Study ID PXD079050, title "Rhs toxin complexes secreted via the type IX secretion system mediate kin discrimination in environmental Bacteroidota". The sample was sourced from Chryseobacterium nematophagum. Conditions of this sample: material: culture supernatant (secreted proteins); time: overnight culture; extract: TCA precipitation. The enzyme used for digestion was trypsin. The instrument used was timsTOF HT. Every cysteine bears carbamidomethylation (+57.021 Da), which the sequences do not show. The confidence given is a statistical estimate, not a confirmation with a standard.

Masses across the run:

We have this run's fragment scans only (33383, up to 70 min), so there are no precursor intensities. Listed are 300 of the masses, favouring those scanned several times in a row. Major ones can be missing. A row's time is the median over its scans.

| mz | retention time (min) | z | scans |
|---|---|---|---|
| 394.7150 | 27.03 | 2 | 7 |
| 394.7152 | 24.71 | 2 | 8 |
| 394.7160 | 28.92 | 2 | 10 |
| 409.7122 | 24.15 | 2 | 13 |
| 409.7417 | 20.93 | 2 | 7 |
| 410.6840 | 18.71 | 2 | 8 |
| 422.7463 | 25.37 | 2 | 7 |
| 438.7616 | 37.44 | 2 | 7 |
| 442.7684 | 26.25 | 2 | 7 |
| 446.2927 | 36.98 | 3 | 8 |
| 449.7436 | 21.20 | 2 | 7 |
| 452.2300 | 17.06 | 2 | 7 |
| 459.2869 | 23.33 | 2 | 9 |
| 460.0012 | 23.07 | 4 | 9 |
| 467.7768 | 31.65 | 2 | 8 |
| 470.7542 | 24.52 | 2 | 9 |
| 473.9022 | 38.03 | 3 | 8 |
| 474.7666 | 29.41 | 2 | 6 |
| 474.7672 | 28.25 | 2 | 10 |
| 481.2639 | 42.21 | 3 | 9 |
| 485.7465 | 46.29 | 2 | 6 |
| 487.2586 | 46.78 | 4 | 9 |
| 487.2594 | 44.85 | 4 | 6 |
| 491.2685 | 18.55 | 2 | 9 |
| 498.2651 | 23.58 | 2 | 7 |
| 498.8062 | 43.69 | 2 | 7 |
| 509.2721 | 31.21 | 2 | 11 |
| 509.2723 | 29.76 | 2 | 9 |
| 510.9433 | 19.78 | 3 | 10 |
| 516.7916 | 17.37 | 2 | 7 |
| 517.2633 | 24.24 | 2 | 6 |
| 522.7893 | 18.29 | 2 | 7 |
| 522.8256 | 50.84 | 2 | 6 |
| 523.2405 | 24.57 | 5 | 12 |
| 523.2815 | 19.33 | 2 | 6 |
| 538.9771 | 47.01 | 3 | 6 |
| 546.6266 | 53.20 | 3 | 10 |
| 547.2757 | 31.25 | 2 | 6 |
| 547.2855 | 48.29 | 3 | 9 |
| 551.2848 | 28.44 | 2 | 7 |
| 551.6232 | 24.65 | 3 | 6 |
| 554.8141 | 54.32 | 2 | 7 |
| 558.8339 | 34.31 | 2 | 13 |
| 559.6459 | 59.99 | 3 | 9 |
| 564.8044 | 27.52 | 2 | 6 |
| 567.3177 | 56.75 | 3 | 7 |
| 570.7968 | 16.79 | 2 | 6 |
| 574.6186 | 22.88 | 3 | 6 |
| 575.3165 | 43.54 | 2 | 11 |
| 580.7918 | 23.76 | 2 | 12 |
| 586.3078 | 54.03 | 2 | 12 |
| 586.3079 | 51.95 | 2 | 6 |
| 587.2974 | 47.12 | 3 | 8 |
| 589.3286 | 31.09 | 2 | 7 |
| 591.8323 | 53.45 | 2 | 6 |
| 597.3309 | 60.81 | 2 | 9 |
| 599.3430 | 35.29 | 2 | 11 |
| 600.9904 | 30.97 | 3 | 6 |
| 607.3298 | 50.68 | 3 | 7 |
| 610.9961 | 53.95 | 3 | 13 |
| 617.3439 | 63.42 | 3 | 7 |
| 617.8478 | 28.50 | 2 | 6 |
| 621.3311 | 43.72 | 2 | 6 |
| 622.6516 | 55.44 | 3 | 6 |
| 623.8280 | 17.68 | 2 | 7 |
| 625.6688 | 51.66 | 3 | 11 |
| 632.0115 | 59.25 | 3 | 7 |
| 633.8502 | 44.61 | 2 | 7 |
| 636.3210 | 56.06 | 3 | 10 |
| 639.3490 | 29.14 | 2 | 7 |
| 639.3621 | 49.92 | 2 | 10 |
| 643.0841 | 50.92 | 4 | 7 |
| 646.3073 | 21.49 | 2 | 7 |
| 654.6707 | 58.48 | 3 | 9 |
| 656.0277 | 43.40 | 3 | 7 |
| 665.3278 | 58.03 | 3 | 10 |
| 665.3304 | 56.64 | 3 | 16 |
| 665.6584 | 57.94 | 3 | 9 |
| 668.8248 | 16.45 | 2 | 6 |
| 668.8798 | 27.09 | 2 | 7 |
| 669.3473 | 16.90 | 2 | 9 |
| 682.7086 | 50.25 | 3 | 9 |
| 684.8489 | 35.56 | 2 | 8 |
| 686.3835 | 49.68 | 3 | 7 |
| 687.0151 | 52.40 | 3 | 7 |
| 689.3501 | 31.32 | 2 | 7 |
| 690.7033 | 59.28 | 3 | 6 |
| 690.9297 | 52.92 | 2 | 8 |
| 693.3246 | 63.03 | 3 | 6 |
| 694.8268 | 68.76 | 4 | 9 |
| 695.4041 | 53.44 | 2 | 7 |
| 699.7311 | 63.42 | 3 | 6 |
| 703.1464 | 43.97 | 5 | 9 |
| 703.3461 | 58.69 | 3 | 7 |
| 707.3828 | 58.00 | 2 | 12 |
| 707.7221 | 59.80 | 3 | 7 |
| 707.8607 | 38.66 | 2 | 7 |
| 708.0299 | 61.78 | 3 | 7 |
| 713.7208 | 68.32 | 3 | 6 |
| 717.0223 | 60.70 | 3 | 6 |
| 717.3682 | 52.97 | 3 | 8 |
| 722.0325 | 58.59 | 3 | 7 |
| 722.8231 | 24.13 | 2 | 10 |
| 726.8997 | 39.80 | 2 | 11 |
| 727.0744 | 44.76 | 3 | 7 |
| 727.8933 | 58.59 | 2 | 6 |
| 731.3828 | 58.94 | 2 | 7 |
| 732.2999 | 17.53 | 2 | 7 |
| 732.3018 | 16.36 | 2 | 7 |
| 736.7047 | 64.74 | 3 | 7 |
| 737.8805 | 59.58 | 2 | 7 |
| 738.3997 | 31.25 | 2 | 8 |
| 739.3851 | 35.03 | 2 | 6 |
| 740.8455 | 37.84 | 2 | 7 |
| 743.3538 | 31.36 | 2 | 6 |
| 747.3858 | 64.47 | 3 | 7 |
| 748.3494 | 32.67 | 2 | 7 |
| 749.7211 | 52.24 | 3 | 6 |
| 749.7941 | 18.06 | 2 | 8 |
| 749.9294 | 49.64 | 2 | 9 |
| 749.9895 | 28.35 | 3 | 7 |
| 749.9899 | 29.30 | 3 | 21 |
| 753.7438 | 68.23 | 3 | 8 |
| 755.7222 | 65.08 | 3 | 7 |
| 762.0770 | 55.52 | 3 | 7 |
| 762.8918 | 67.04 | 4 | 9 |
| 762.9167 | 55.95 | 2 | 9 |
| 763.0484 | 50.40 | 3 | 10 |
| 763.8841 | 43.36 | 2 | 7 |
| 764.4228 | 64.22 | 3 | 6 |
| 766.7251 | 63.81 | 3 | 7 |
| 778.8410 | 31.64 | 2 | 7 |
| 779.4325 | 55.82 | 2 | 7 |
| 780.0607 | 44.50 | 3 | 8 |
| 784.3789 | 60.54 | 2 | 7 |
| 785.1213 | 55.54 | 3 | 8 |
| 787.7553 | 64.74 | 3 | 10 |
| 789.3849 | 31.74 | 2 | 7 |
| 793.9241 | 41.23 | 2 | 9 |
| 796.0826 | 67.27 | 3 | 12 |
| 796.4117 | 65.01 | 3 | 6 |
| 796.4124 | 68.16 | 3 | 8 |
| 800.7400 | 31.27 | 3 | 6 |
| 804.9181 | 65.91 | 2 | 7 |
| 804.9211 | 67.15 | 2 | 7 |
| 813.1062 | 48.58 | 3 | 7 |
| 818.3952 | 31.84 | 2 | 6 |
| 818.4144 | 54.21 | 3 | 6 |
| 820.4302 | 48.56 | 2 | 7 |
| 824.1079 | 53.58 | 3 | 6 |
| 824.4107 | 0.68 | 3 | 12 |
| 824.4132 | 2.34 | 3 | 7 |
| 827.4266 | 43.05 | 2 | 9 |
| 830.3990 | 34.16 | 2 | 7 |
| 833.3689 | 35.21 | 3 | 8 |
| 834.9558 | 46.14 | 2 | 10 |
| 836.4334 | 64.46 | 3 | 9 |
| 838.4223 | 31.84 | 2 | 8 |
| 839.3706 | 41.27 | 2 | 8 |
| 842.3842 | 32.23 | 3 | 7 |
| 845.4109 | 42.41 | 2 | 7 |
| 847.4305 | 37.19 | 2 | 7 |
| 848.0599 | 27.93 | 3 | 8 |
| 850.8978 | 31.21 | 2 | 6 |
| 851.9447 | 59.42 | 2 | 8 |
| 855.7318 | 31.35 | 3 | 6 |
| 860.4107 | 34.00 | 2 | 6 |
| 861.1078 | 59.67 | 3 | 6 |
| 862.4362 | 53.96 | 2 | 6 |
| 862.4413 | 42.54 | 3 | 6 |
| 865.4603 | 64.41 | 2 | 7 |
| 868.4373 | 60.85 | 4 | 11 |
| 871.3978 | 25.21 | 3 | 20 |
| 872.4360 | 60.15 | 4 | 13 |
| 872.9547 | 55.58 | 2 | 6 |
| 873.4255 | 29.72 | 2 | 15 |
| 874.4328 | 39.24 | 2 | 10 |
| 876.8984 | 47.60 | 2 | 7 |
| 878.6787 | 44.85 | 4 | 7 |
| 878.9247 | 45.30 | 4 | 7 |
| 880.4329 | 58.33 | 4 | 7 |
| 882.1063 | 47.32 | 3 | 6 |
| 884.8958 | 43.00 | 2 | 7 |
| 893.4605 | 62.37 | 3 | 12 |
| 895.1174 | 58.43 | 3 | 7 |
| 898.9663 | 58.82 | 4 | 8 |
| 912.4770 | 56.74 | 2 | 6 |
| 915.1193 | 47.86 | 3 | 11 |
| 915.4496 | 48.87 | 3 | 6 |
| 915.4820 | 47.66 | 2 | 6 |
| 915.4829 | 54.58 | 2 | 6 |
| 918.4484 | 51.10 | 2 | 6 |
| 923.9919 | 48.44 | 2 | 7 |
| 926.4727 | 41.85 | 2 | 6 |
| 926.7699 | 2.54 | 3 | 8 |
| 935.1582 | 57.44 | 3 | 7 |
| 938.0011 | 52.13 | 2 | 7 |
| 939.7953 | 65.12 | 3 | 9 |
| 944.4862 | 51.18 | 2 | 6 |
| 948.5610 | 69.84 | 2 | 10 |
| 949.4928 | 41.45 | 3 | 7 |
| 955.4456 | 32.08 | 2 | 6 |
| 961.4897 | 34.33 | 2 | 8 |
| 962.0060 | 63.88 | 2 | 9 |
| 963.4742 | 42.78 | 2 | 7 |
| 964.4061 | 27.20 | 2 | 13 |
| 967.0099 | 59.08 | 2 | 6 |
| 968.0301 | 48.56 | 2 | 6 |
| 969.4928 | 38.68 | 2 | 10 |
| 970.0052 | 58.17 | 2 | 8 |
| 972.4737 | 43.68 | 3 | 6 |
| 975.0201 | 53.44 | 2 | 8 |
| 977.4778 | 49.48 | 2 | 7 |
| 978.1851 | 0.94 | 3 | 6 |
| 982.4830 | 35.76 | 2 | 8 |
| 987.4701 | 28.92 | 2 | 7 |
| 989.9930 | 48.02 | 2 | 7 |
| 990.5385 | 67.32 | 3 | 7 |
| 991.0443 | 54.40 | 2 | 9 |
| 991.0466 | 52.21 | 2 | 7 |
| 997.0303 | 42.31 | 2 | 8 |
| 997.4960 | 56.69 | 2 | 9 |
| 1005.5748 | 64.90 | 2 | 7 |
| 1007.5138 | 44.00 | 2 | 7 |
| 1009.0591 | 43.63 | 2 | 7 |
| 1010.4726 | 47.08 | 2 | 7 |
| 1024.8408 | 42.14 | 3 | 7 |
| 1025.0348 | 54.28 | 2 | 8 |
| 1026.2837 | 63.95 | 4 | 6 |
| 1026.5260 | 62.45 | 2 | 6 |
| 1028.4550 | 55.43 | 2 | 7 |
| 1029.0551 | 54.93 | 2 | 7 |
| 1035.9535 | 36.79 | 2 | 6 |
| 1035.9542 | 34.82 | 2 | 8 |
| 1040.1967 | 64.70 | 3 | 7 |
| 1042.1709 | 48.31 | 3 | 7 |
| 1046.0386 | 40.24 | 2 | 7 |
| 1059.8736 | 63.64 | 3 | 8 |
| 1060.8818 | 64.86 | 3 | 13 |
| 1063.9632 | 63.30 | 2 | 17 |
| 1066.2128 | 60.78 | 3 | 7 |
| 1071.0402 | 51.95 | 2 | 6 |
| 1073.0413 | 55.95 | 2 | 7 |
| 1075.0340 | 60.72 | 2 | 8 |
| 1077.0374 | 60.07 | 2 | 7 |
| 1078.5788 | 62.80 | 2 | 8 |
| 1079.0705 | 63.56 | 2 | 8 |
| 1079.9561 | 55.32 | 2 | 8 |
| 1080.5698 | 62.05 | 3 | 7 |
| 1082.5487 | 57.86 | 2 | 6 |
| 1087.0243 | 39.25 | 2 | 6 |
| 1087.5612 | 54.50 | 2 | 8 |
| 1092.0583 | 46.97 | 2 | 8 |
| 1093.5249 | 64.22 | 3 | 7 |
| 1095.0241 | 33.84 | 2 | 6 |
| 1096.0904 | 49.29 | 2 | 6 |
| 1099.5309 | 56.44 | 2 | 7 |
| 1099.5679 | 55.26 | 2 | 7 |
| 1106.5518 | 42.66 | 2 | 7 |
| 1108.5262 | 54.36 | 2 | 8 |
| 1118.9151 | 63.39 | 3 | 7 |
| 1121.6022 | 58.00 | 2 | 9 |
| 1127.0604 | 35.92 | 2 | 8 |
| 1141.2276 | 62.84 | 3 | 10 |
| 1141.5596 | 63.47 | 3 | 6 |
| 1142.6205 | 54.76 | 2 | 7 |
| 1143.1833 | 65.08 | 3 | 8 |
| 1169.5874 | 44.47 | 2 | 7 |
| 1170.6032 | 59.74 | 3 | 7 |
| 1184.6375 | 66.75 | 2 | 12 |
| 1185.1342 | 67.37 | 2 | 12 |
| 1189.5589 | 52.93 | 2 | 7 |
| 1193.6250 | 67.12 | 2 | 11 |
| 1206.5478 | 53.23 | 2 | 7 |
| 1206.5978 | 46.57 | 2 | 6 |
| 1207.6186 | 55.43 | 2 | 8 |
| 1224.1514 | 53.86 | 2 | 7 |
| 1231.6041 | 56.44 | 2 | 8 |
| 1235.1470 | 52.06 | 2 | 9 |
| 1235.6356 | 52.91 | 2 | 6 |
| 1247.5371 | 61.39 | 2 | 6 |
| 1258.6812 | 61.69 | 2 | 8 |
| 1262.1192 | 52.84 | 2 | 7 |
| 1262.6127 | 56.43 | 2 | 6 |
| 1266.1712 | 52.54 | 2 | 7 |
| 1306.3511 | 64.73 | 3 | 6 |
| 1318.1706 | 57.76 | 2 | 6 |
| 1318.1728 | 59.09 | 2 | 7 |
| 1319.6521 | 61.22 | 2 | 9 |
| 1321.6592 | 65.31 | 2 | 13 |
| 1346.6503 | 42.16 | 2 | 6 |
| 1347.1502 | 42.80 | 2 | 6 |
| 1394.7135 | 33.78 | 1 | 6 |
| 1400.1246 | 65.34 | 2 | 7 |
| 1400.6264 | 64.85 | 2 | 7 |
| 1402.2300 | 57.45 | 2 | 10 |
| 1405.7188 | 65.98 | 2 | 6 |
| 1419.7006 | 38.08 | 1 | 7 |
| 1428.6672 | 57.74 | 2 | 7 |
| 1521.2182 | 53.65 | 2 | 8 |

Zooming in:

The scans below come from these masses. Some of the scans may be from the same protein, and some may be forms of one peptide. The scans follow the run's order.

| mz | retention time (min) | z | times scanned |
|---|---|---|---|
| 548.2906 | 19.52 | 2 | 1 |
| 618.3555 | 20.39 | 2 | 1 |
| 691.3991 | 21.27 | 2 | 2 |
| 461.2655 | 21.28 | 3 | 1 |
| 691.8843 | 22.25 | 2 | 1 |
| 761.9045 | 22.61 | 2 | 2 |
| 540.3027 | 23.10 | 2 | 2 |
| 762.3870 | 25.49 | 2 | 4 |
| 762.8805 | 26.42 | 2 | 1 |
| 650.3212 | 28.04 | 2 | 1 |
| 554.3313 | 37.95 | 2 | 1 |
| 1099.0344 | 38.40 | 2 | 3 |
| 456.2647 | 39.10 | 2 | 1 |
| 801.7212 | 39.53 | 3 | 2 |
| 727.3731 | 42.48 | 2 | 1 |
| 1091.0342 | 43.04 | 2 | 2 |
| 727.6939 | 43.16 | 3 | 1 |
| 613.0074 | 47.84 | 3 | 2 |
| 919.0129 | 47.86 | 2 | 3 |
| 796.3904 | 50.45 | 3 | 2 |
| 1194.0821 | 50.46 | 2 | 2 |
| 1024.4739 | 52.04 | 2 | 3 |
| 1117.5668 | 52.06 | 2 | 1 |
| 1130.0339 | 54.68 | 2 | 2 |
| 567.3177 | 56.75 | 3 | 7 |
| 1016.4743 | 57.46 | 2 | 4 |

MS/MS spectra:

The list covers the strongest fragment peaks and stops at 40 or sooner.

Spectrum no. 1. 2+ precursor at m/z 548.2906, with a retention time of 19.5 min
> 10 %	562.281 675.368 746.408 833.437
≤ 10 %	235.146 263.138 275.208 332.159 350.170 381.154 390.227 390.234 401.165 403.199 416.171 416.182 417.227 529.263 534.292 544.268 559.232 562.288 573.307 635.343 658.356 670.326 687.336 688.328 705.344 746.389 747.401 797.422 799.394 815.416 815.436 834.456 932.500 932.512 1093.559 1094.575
Assignment: YVSALGDDKK, probability 99%
From: TonB C-terminal domain-containing protein (D1632_02500, A0A3M7LFH1)
Labelled peaks:
a2	235.15
b2	263.14
y2	275.21
b3-H2O	332.16
b3	350.17
y3	390.23
int. LGDD	401.17
b4-H2O	403.20
y8^2	417.23
b5	534.29
y5-H2O	544.27
y5	562.28
b6-H2O	573.31
y6	675.37
b7-H2O	688.33
y7	746.41
y8-H2O	815.42
y8	833.44
y9	932.50

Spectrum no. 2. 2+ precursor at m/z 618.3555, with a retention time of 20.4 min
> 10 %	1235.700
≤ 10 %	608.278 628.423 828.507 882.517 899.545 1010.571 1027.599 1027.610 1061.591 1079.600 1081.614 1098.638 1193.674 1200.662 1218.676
Assignment: HAQAAELAIRR, probability 90%
From: TonB C-terminal domain-containing protein (D1632_02500, A0A3M7LFH1)
Labelled peaks:
b6	608.28
y5	628.42
y7	828.51
y8-NH3	882.52
y8	899.55
y9-NH3	1010.57
y9	1027.60
b10	1061.59
y10-NH3	1081.61
y10	1098.64
p	1235.70

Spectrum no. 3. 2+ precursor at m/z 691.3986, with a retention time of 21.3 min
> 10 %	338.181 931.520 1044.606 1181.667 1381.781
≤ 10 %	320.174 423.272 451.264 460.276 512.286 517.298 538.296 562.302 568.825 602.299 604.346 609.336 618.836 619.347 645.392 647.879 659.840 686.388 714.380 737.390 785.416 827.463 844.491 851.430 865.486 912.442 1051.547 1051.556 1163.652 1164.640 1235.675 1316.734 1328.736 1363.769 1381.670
Assignment: SIHISAQKGEIAK, probability 99%
From: Uridine phosphorylase (deoD, A0A3M7LCE0)
Labelled peaks:
b3-H2O	320.17
b3	338.18
a4	423.27
b4	451.26
y4	460.28
y5	517.30
b5	538.30
b6	609.34
y6	645.39
y12^2	647.88
b7	737.39
y8-NH3	827.46
y8	844.49
b8	865.49
y9	931.52
y10	1044.61
b10	1051.56
y11-H2O	1163.65
b11	1164.64
y11	1181.67
b12	1235.68
p	1381.78

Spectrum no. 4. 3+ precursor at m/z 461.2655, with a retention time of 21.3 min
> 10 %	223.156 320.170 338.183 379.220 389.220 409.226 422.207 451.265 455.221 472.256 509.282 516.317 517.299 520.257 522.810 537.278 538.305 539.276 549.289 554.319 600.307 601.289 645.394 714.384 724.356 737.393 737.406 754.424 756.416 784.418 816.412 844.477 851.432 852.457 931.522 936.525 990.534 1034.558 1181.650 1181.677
The same neutral mass as scan 3, at another charge and at about the same time. The peaks in common include scan 3's b4, b5, b7, y5, y6, y8, y9 and y11.
Assignment: SIHISAQKGEIAK, probability 99%
From: Uridine phosphorylase (deoD, A0A3M7LCE0)
Labelled peaks:
b3-H2O	320.17
b3	338.18
b4	451.27
y5	517.30
y10^2	522.81
b5	538.31
y6	645.39
b7	737.39
y7-NH3	756.42
y8	844.48
y9	931.52
y11	1181.68

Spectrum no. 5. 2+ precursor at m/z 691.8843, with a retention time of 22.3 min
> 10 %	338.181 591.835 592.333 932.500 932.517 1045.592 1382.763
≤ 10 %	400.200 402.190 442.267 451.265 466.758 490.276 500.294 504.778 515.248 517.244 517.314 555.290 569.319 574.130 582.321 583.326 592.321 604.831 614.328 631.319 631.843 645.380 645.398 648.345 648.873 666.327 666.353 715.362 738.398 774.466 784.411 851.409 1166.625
Compared with scan 3, this peptide measures about 0.97 Da heavier. Shared peaks include scan 3's b3, b4 and y6. Shifted by that mass: scan 3's y9 to 932.50, y10 to 1045.59.
Assignment: SIHISAQ(deam)KGEIAK, probability 65%
From: Uridine phosphorylase (deoD, A0A3M7LCE0), if the peptide is right
Labelled peaks:
b3	338.18
y4-H2O	442.27
b4	451.27
y9^2	466.76
b11^2	583.33
y11^2	591.84
y11^2 iso1	592.33
y6	645.40
y9	932.50
y10	1045.59
p	1382.76

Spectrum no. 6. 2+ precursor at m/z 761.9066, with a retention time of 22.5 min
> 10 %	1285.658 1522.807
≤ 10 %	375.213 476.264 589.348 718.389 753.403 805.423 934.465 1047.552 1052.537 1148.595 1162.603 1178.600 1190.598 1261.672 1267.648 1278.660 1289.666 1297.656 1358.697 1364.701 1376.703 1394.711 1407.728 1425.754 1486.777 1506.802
Assignment: no peptide assigned

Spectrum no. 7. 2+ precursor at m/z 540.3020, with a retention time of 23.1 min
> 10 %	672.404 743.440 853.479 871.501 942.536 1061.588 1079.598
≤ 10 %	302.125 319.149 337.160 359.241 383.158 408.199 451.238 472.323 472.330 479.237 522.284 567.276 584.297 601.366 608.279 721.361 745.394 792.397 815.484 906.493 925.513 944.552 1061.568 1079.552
Relative to scan 2, this peptide measures about 156.11 Da lighter. The peaks in common include scan 2's b6. Moved by the same mass: scan 2's y5 to 472.32 (y4 here), y7 to 672.40 (y6 here), y8 to 743.44 (y7 here), y9 to 871.50 (y8 here), y10 to 942.54 (y9 here).
Assignment: HAQAAELAIR, probability 99%
From: TonB C-terminal domain-containing protein (D1632_02500, A0A3M7LFH1)
Labelled peaks:
b3-H2O	319.15
b3	337.16
y3	359.24
b4	408.20
a5	451.24
y4	472.32
b5	479.24
y5	601.37
b6	608.28
y6	672.40
b7	721.36
y7	743.44
b8	792.40
y8	871.50
y9-NH3	925.51
y9	942.54
p	1079.60

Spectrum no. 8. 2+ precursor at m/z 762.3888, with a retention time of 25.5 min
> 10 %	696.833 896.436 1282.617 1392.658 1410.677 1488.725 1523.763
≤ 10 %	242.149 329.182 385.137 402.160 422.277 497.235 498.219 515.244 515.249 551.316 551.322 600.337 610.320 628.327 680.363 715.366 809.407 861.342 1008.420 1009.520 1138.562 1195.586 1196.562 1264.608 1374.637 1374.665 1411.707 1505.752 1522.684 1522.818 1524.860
Assignment: IQSGEISEEEFKK, probability 99%
From: Metalloprotease (D1632_01470, A0A3M7LD28)
Labelled peaks:
b2	242.15
b3	329.18
int. QSGE	402.16
y3	422.28
b5-H2O	497.24
b5-NH3	498.22
b5	515.24
y4	551.32
a6	600.34
b6-H2O	610.32
b6	628.33
y5	680.36
y12-H2O^2	696.83
b7	715.37
y6	809.41
y7	896.44
y8	1009.52
y9	1138.56
y10	1195.59
y11-H2O	1264.61
y11	1282.62
y12-H2O	1392.66
y12	1410.68
p	1523.76

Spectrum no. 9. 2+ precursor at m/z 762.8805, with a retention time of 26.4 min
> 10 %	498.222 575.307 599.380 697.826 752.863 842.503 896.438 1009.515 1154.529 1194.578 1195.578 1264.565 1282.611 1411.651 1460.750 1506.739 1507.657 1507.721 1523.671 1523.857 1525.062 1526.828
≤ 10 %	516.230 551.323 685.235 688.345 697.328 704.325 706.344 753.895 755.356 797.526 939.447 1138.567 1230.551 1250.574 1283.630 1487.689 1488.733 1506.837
Against scan 8, this peptide measures about 0.98 Da heavier. The peaks in common include scan 8's y4, y7, y8, y9, y10 and y11. Moved by the same mass: that scan's b5 to 516.23, y12 to 1411.65.
Assignment: IQ(deam)SGEISEEEFKK, probability 99%
From: Metalloprotease (D1632_01470, A0A3M7LD28)
Labelled peaks:
b5-H2O	498.22
b5	516.23
y4	551.32
y12-H2O^2	697.33
y12-NH3^2	697.83
y12^2	706.34
y7	896.44
y8	1009.52
y9	1138.57
y10	1195.58
y11	1282.61
y12	1411.65

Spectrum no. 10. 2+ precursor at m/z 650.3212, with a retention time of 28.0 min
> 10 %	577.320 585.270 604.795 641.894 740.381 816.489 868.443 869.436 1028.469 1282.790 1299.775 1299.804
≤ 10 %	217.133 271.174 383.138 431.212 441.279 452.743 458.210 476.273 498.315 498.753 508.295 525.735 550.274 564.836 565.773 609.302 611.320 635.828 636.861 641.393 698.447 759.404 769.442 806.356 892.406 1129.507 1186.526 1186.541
Assignment: IGTCGAYTTDLK, probability 99%
From: Uridine phosphorylase (deoD, A0A3M7LCE0)
Labelled peaks:
int. TTDL	431.21
y4	476.27
y5	577.32
y11-NH3^2	585.27
y6	740.38
b8-H2O	806.36
y8	868.44
y9	1028.47
y10	1129.51
y11	1186.54

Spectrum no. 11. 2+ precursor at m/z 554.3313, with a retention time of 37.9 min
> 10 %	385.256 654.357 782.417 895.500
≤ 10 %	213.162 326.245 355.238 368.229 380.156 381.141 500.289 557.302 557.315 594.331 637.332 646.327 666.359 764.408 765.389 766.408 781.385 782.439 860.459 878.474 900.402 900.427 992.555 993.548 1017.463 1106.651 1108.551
Assignment: VLLQPGDPLR, probability 99%
From: Uridine phosphorylase (deoD, A0A3M7LCE0)
Labelled peaks:
b2	213.16
b3	326.25
y3-NH3	368.23
y3	385.26
y4	500.29
y5	557.30
y6-NH3	637.33
y6	654.36
y7-H2O	764.41
y7-NH3	765.39
y7	782.42
y8-NH3	878.47
y8	895.50

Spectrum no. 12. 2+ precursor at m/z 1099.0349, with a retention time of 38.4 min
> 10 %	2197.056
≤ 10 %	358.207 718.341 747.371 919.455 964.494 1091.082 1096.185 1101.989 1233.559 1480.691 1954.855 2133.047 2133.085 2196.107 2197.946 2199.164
Assignment: M(ox)KLDDVFVQADTAPEYPGGK, probability 90%
From: TonB C-terminal domain-containing protein (D1632_02500, A0A3M7LFH1)
Labelled peaks:
y4	358.21
b6	718.34
y7	747.37
y9	919.46
b8	964.49
y12	1233.56
p	2197.06

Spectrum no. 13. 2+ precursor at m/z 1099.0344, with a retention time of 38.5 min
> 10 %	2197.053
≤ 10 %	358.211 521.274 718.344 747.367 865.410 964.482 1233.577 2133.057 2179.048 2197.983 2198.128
Same precursor as scan 12 and at about the same time. The peaks in common include scan 12's b6, b8, y4, y7 and y12.
Assignment: M(ox)KLDDVFVQADTAPEYPGGK, probability 90%
From: TonB C-terminal domain-containing protein (D1632_02500, A0A3M7LFH1)
Labelled peaks:
y4	358.21
y5	521.27
b6	718.34
y7	747.37
b7	865.41
b8	964.48
y12	1233.58
p	2197.05

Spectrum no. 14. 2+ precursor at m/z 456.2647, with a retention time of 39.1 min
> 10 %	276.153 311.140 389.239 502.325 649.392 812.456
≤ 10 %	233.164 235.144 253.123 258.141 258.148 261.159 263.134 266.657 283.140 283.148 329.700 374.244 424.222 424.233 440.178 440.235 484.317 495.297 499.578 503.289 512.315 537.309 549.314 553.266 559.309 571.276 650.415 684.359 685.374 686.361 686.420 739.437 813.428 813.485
Assignment: VYFIIEK, probability 99%
From: TonB C-terminal domain-containing protein (D1632_02500, A0A3M7LFH1)
Labelled peaks:
int. FI-CO	233.16
a2	235.14
y2-H2O	258.14
int. FI	261.16
b2	263.13
y2	276.15
int. YF	311.14
int. FII	374.24
y3	389.24
int. YFI	424.22
y4-H2O	484.32
y4	502.33
int. FIIE	503.29
int. YFII	537.31
y5	649.39
y6	812.46

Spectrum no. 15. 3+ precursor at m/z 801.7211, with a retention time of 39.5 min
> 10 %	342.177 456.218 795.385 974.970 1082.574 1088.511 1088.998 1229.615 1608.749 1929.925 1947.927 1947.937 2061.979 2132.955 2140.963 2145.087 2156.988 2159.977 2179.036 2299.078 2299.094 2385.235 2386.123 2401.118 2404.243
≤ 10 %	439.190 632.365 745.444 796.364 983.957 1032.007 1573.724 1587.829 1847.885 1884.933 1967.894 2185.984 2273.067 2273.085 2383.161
Assignment: NINNPEIDTYM(ox)SSYIDELKK, probability 90%
From: Metalloprotease (D1632_01470, A0A3M7LD28)
Labelled peaks:
b3	342.18
b4-NH3	439.19
b4	456.22
y5	632.37
y6	745.44
b7	795.39
y13-NH3^2	796.36
y9	1082.57
y18^2	1088.51
y10	1229.62
y13	1608.75
y16-H2O	1929.93
y16	1947.93
y17	2061.98

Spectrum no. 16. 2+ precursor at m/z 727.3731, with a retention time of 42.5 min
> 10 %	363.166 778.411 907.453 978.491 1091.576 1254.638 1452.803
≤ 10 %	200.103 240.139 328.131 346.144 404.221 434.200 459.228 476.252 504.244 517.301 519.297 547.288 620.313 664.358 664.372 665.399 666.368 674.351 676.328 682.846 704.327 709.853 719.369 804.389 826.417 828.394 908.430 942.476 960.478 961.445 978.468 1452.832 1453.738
Assignment: AQYIAENFLEGAK, probability 99%
From: Uridine phosphorylase (deoD, A0A3M7LCE0)
Labelled peaks:
b2	200.10
b3-NH3	346.14
b3	363.17
b4-NH3	459.23
b4	476.25
int. ENFL	504.24
y5	517.30
a5	519.30
b5	547.29
y6	664.37
b6	676.33
y12-H2O^2	682.85
y7	778.41
y8	907.45
y9-H2O	960.48
y9	978.49
y10	1091.58
y11	1254.64
p	1453.74

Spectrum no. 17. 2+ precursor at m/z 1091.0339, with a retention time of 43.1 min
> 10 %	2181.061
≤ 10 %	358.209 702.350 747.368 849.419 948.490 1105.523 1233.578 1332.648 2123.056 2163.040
Against scan 13, this peptide measures about 16.00 Da lighter. Recurring here: scan 13's y4, y7 and y12. Shifted by that mass: that scan's b6 to 702.35, b7 to 849.42, b8 to 948.49.
Assignment: MKLDDVFVQADTAPEYPGGK, probability 90%
From: TonB C-terminal domain-containing protein (D1632_02500, A0A3M7LFH1)
Labelled peaks:
y4	358.21
b6	702.35
y7	747.37
b7	849.42
b8	948.49
y11	1105.52
y12	1233.58
y13	1332.65
p	2181.06

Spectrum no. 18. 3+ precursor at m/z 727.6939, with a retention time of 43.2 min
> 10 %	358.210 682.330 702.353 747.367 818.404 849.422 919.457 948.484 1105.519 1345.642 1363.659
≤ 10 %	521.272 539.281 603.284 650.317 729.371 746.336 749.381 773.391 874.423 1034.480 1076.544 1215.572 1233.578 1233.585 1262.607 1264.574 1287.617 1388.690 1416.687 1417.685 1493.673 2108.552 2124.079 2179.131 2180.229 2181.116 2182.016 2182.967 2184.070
The same neutral mass as scan 17, at another charge and at about the same time. Shared peaks include scan 17's b6, b7, b8, y4, y7, y11 and y12.
Assignment: MKLDDVFVQADTAPEYPGGK, probability 99%
From: TonB C-terminal domain-containing protein (D1632_02500, A0A3M7LFH1)
Labelled peaks:
y4	358.21
y5	521.27
b5	603.28
y6	650.32
b12^2	682.33
b6	702.35
y7	747.37
y8	818.40
b7	849.42
y9	919.46
b8	948.48
y10	1034.48
b9	1076.54
y11	1105.52
y12-H2O	1215.57
y12	1233.58
b11	1262.61
b12-H2O	1345.64
b12	1363.66
b13-H2O	1416.69
b13-NH3	1417.69

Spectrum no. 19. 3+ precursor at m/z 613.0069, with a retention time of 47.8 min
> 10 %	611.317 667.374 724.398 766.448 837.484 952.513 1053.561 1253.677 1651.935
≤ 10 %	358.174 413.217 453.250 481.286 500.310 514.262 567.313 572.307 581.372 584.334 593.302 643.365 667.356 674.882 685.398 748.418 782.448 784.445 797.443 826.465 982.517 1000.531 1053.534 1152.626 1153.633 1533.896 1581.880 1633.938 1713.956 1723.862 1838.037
Assignment: NAATILTVTDIIPTHEK, probability 99%
From: Uridine phosphorylase (deoD, A0A3M7LCE0)
Labelled peaks:
b4	358.17
y3	413.22
b5-H2O	453.25
y4	514.26
b6-NH3	567.31
b6	584.33
y5-H2O	593.30
y5	611.32
b7-H2O	667.37
y12-H2O^2	674.88
b7	685.40
y6	724.40
b8-H2O	766.45
y14-NH3^2	782.45
b8	784.45
y15^2	826.47
y7	837.48
y8	952.51
b10-H2O	982.52
b10	1000.53
y9	1053.56
y10	1152.63
y10 iso1	1153.63
y11	1253.68
y15-H2O	1633.94
y15	1651.94

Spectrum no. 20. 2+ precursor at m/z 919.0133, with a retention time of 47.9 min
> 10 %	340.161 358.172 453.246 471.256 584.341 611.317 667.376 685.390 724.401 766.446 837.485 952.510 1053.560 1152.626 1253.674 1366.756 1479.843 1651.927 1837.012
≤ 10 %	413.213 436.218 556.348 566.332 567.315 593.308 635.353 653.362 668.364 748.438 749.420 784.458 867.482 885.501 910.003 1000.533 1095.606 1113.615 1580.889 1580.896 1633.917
Same neutral mass as scan 19, at another charge and at about the same time. The peaks in common include scan 19's y5, y6, y7, y8, y9, y10, y11 and y15.
Assignment: NAATILTVTDIIPTHEK, probability 99%
From: Uridine phosphorylase (deoD, A0A3M7LCE0)
Labelled peaks:
b4-H2O	340.16
b4	358.17
y3	413.21
b5-H2O	453.25
b5	471.26
a6	556.35
b6-H2O	566.33
b6-NH3	567.32
b6	584.34
y5-H2O	593.31
y5	611.32
b7-H2O	667.38
b7-NH3	668.36
b7	685.39
y6	724.40
b8-H2O	766.45
b8	784.46
y7	837.49
b9	885.50
p-H2O^2	910.00
y8	952.51
b10	1000.53
y9	1053.56
b11-H2O	1095.61
b11	1113.62
y10	1152.63
y11	1253.67
y12	1366.76
y13	1479.84
y14	1580.89
y15-H2O	1633.92
y15	1651.93
p	1837.01

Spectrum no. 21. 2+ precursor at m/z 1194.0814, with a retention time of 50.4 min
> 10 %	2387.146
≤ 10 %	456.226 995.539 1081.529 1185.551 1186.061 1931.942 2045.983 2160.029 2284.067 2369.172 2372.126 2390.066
Compared with scan 15, this peptide measures about 15.99 Da lighter. The peaks in common include scan 15's b4. Moved by the same mass: that scan's y16 to 1931.94, y17 to 2045.98.
Assignment: NINNPEIDTYMSSYIDELKK, probability 60%
From: Metalloprotease (D1632_01470, A0A3M7LD28), if the peptide is right
Labelled peaks:
b4	456.23
y8	995.54
y16	1931.94
y17	2045.98
y18	2160.03
p	2387.15

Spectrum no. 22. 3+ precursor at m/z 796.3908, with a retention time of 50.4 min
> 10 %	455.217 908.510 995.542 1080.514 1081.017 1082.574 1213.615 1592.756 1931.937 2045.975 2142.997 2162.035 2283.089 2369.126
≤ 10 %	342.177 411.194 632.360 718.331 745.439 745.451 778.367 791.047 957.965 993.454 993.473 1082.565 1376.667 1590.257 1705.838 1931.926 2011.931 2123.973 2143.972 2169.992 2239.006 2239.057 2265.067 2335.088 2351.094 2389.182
Compared with scan 15, the neutral mass is about 15.99 Da lighter. Recurring here: scan 15's b3, y5, y6 and y9. Moved by the same mass, divided by the ion's charge: that scan's y10 to 1213.62, y13 to 1592.76, y16 to 1931.93, y17 to 2045.98, y18^2 to 1080.51.
Assignment: NINNPEIDTYMSSYIDELKK, probability 99%
From: Metalloprotease (D1632_01470, A0A3M7LD28)
Labelled peaks:
b3	342.18
int. PEID	455.22
y5	632.36
y6	745.45
b7-NH3	778.37
y7	908.51
y16-NH3^2	957.97
b9-H2O	993.47
y8	995.54
y18^2	1080.51
y18^2 iso1	1081.02
y9	1082.57
y10	1213.62
y11	1376.67
y13	1592.76
y14	1705.84
y16	1931.93
y17	2045.98
y18-NH3	2143.00

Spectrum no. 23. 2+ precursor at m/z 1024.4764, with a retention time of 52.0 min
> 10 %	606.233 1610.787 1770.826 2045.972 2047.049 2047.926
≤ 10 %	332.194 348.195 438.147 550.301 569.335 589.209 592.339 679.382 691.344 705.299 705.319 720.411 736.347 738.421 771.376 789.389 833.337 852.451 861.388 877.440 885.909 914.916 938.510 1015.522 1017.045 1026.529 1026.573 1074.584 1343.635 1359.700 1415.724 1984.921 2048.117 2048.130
Assignment: YNCPAVEM(ox)EAFGLFANAK, probability 90%
From: Uridine phosphorylase (deoD, A0A3M7LCE0)
Labelled peaks:
y3	332.19
b3	438.15
y5	550.30
b5-NH3	589.21
b5	606.23
b6	705.30
y7	720.41
y16^2	885.91
y9	938.51
y12	1343.64
y15	1610.79
y16	1770.83
p	2047.93

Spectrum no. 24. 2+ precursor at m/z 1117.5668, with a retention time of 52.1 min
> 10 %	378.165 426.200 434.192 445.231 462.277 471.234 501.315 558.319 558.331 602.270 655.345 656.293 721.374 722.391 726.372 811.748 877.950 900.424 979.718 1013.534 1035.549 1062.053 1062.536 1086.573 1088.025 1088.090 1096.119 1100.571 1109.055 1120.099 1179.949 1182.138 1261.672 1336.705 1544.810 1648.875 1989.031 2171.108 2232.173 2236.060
Assignment: NMPMIELAIADNSIYPEKGK, probability 90%
From: Efflux RND transporter periplasmic adaptor subunit (D1631_16210, A0A3M7TJA5)
Labelled peaks:
y5	558.32
int. PMIELA	655.35
y6	721.37
b8	900.42
b9	1013.53
y9	1035.55
p-NH3^2	1109.06
y18	1989.03

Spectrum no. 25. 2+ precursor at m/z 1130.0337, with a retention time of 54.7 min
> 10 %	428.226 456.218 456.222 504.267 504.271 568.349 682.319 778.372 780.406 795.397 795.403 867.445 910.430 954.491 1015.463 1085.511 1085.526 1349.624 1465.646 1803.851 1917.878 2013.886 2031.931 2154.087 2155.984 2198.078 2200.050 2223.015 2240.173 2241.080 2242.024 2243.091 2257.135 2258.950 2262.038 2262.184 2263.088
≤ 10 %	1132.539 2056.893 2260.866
Against scan 22, this peptide measures about 128.10 Da lighter. Moved by the same mass: scan 22's y5 to 504.27 (y4 here), y7 to 780.41 (y6 here), y8 to 867.45 (y7 here), y9 to 954.49 (y8 here), y10 to 1085.51 (y9 here).
Assignment: NINNPEIDTYMSSYIDELK, probability 99%
From: Metalloprotease (D1632_01470, A0A3M7LD28)
Labelled peaks:
a4	428.23
b4	456.22
y4	504.27
b6	682.32
b7-NH3	778.37
y6	780.41
b7	795.40
y7	867.45
b8	910.43
y8	954.49
y9	1085.51
y11	1349.62
y15	1803.85
y16	1917.88
y17-H2O	2013.89
y17	2031.93

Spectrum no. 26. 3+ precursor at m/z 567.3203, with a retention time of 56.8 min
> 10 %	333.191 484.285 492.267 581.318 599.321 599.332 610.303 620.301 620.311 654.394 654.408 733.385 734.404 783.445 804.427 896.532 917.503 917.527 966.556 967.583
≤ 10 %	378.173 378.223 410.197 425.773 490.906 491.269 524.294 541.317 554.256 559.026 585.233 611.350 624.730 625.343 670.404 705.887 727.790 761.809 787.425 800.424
Assignment: ALKPMIELALESAWK, probability 99%
From: Uridine phosphorylase (deoD, A0A3M7LCE0)
Labelled peaks:
y2	333.19
b9^2	484.29
y4	491.27
b5-NH3	524.29
b5	541.32
y5	620.30
b6	654.39
y6	733.39
b7	783.45
y7	804.43
b8	896.53
y8	917.50
b9	967.58

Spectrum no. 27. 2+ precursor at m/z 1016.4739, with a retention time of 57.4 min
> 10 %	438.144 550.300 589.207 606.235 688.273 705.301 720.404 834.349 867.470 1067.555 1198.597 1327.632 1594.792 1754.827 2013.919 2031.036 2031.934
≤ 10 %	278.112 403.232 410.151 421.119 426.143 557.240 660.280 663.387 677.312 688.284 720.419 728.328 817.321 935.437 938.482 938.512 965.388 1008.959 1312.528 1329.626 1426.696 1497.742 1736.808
Relative to scan 23, this peptide measures about 16.01 Da lighter. Shared peaks include scan 23's b3, b5, b6, y5, y7 and y9. Shifted by that mass: that scan's y12 to 1327.63, y15 to 1594.79, y16 to 1754.83.
Assignment: YNCPAVEMEAFGLFANAK, probability 99%
From: Uridine phosphorylase (deoD, A0A3M7LCE0)
Labelled peaks:
b2	278.11
y4	403.23
a3	410.15
b3-NH3	421.12
b3	438.14
y5	550.30
b5-NH3	589.21
b5	606.24
y6	663.39
a6	677.31
b6-NH3	688.27
b6	705.30
y7	720.40
b7-NH3	817.32
b7	834.35
y8	867.47
y9	938.51
b8	965.39
y10	1067.56
y11	1198.60
b11	1312.53
y12	1327.63
y13	1426.70
y14	1497.74
y15	1594.79
y16-H2O	1736.81
y16	1754.83
p	2031.93

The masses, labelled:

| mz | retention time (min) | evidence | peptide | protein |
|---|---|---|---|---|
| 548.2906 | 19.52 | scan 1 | YVSALGDDKK | TonB C-terminal domain-containing protein (A0A3M7LFH1) |
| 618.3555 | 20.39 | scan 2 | HAQAAELAIRR | TonB C-terminal domain-containing protein (A0A3M7LFH1) |
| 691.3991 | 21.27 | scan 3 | SIHISAQKGEIAK | deoD |
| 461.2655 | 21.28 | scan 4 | SIHISAQKGEIAK | deoD |
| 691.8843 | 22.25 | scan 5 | SIHISAQ(deam)KGEIAK (uncertain) | deoD, if the peptide is right |
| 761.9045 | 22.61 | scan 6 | unlabelled | - |
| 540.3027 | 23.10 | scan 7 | HAQAAELAIR | TonB C-terminal domain-containing protein (A0A3M7LFH1) |
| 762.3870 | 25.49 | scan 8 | IQSGEISEEEFKK | Metalloprotease (A0A3M7LD28) |
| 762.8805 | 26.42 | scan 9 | IQ(deam)SGEISEEEFKK | Metalloprotease (A0A3M7LD28) |
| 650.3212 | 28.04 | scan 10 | IGTCGAYTTDLK | deoD |
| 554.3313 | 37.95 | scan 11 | VLLQPGDPLR | deoD |
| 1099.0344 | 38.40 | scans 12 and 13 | M(ox)KLDDVFVQADTAPEYPGGK | TonB C-terminal domain-containing protein (A0A3M7LFH1) |
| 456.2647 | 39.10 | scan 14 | VYFIIEK | TonB C-terminal domain-containing protein (A0A3M7LFH1) |
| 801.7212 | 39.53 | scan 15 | NINNPEIDTYM(ox)SSYIDELKK | Metalloprotease (A0A3M7LD28) |
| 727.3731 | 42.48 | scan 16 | AQYIAENFLEGAK | deoD |
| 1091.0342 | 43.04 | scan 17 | MKLDDVFVQADTAPEYPGGK | TonB C-terminal domain-containing protein (A0A3M7LFH1) |
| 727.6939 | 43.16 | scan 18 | MKLDDVFVQADTAPEYPGGK | TonB C-terminal domain-containing protein (A0A3M7LFH1) |
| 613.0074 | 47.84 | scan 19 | NAATILTVTDIIPTHEK | deoD |
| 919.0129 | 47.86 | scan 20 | NAATILTVTDIIPTHEK | deoD |
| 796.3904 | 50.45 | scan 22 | NINNPEIDTYMSSYIDELKK | Metalloprotease (A0A3M7LD28) |
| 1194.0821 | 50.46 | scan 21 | NINNPEIDTYMSSYIDELKK (uncertain) | Metalloprotease (A0A3M7LD28), if the peptide is right |
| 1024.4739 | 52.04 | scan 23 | YNCPAVEM(ox)EAFGLFANAK | deoD |
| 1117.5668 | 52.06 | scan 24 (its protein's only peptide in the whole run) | NMPMIELAIADNSIYPEKGK | Efflux RND transporter periplasmic adaptor subunit (A0A3M7TJA5) (rests on one peptide) |
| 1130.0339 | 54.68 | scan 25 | NINNPEIDTYMSSYIDELK | Metalloprotease (A0A3M7LD28) |
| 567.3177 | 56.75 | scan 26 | ALKPMIELALESAWK | deoD |
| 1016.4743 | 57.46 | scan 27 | YNCPAVEMEAFGLFANAK | deoD |

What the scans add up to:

- Scans 1, 2, 7, 12, 13, 14, 17 and 18: 5 peptides of TonB C-terminal domain-containing protein (D1632_02500, A0A3M7LFH1). These scans cover residues 33-52, 77-83 and 89-109 of its 137 residues.
- Scans 3, 4, 10, 11, 16, 19, 20, 23, 26 and 27: 7 peptides of Uridine phosphorylase (deoD, A0A3M7LCE0). These scans cover residues 2-37, 88-99, 173-190, 195-211 and 220-234 of its 236 residues. Scan 5 may belong here too.
- Scans 8, 9, 15, 22 and 25: 3 peptides of Metalloprotease (D1632_01470, A0A3M7LD28). These scans cover residues 261-293 of its 295 residues. Scan 21 may belong here too.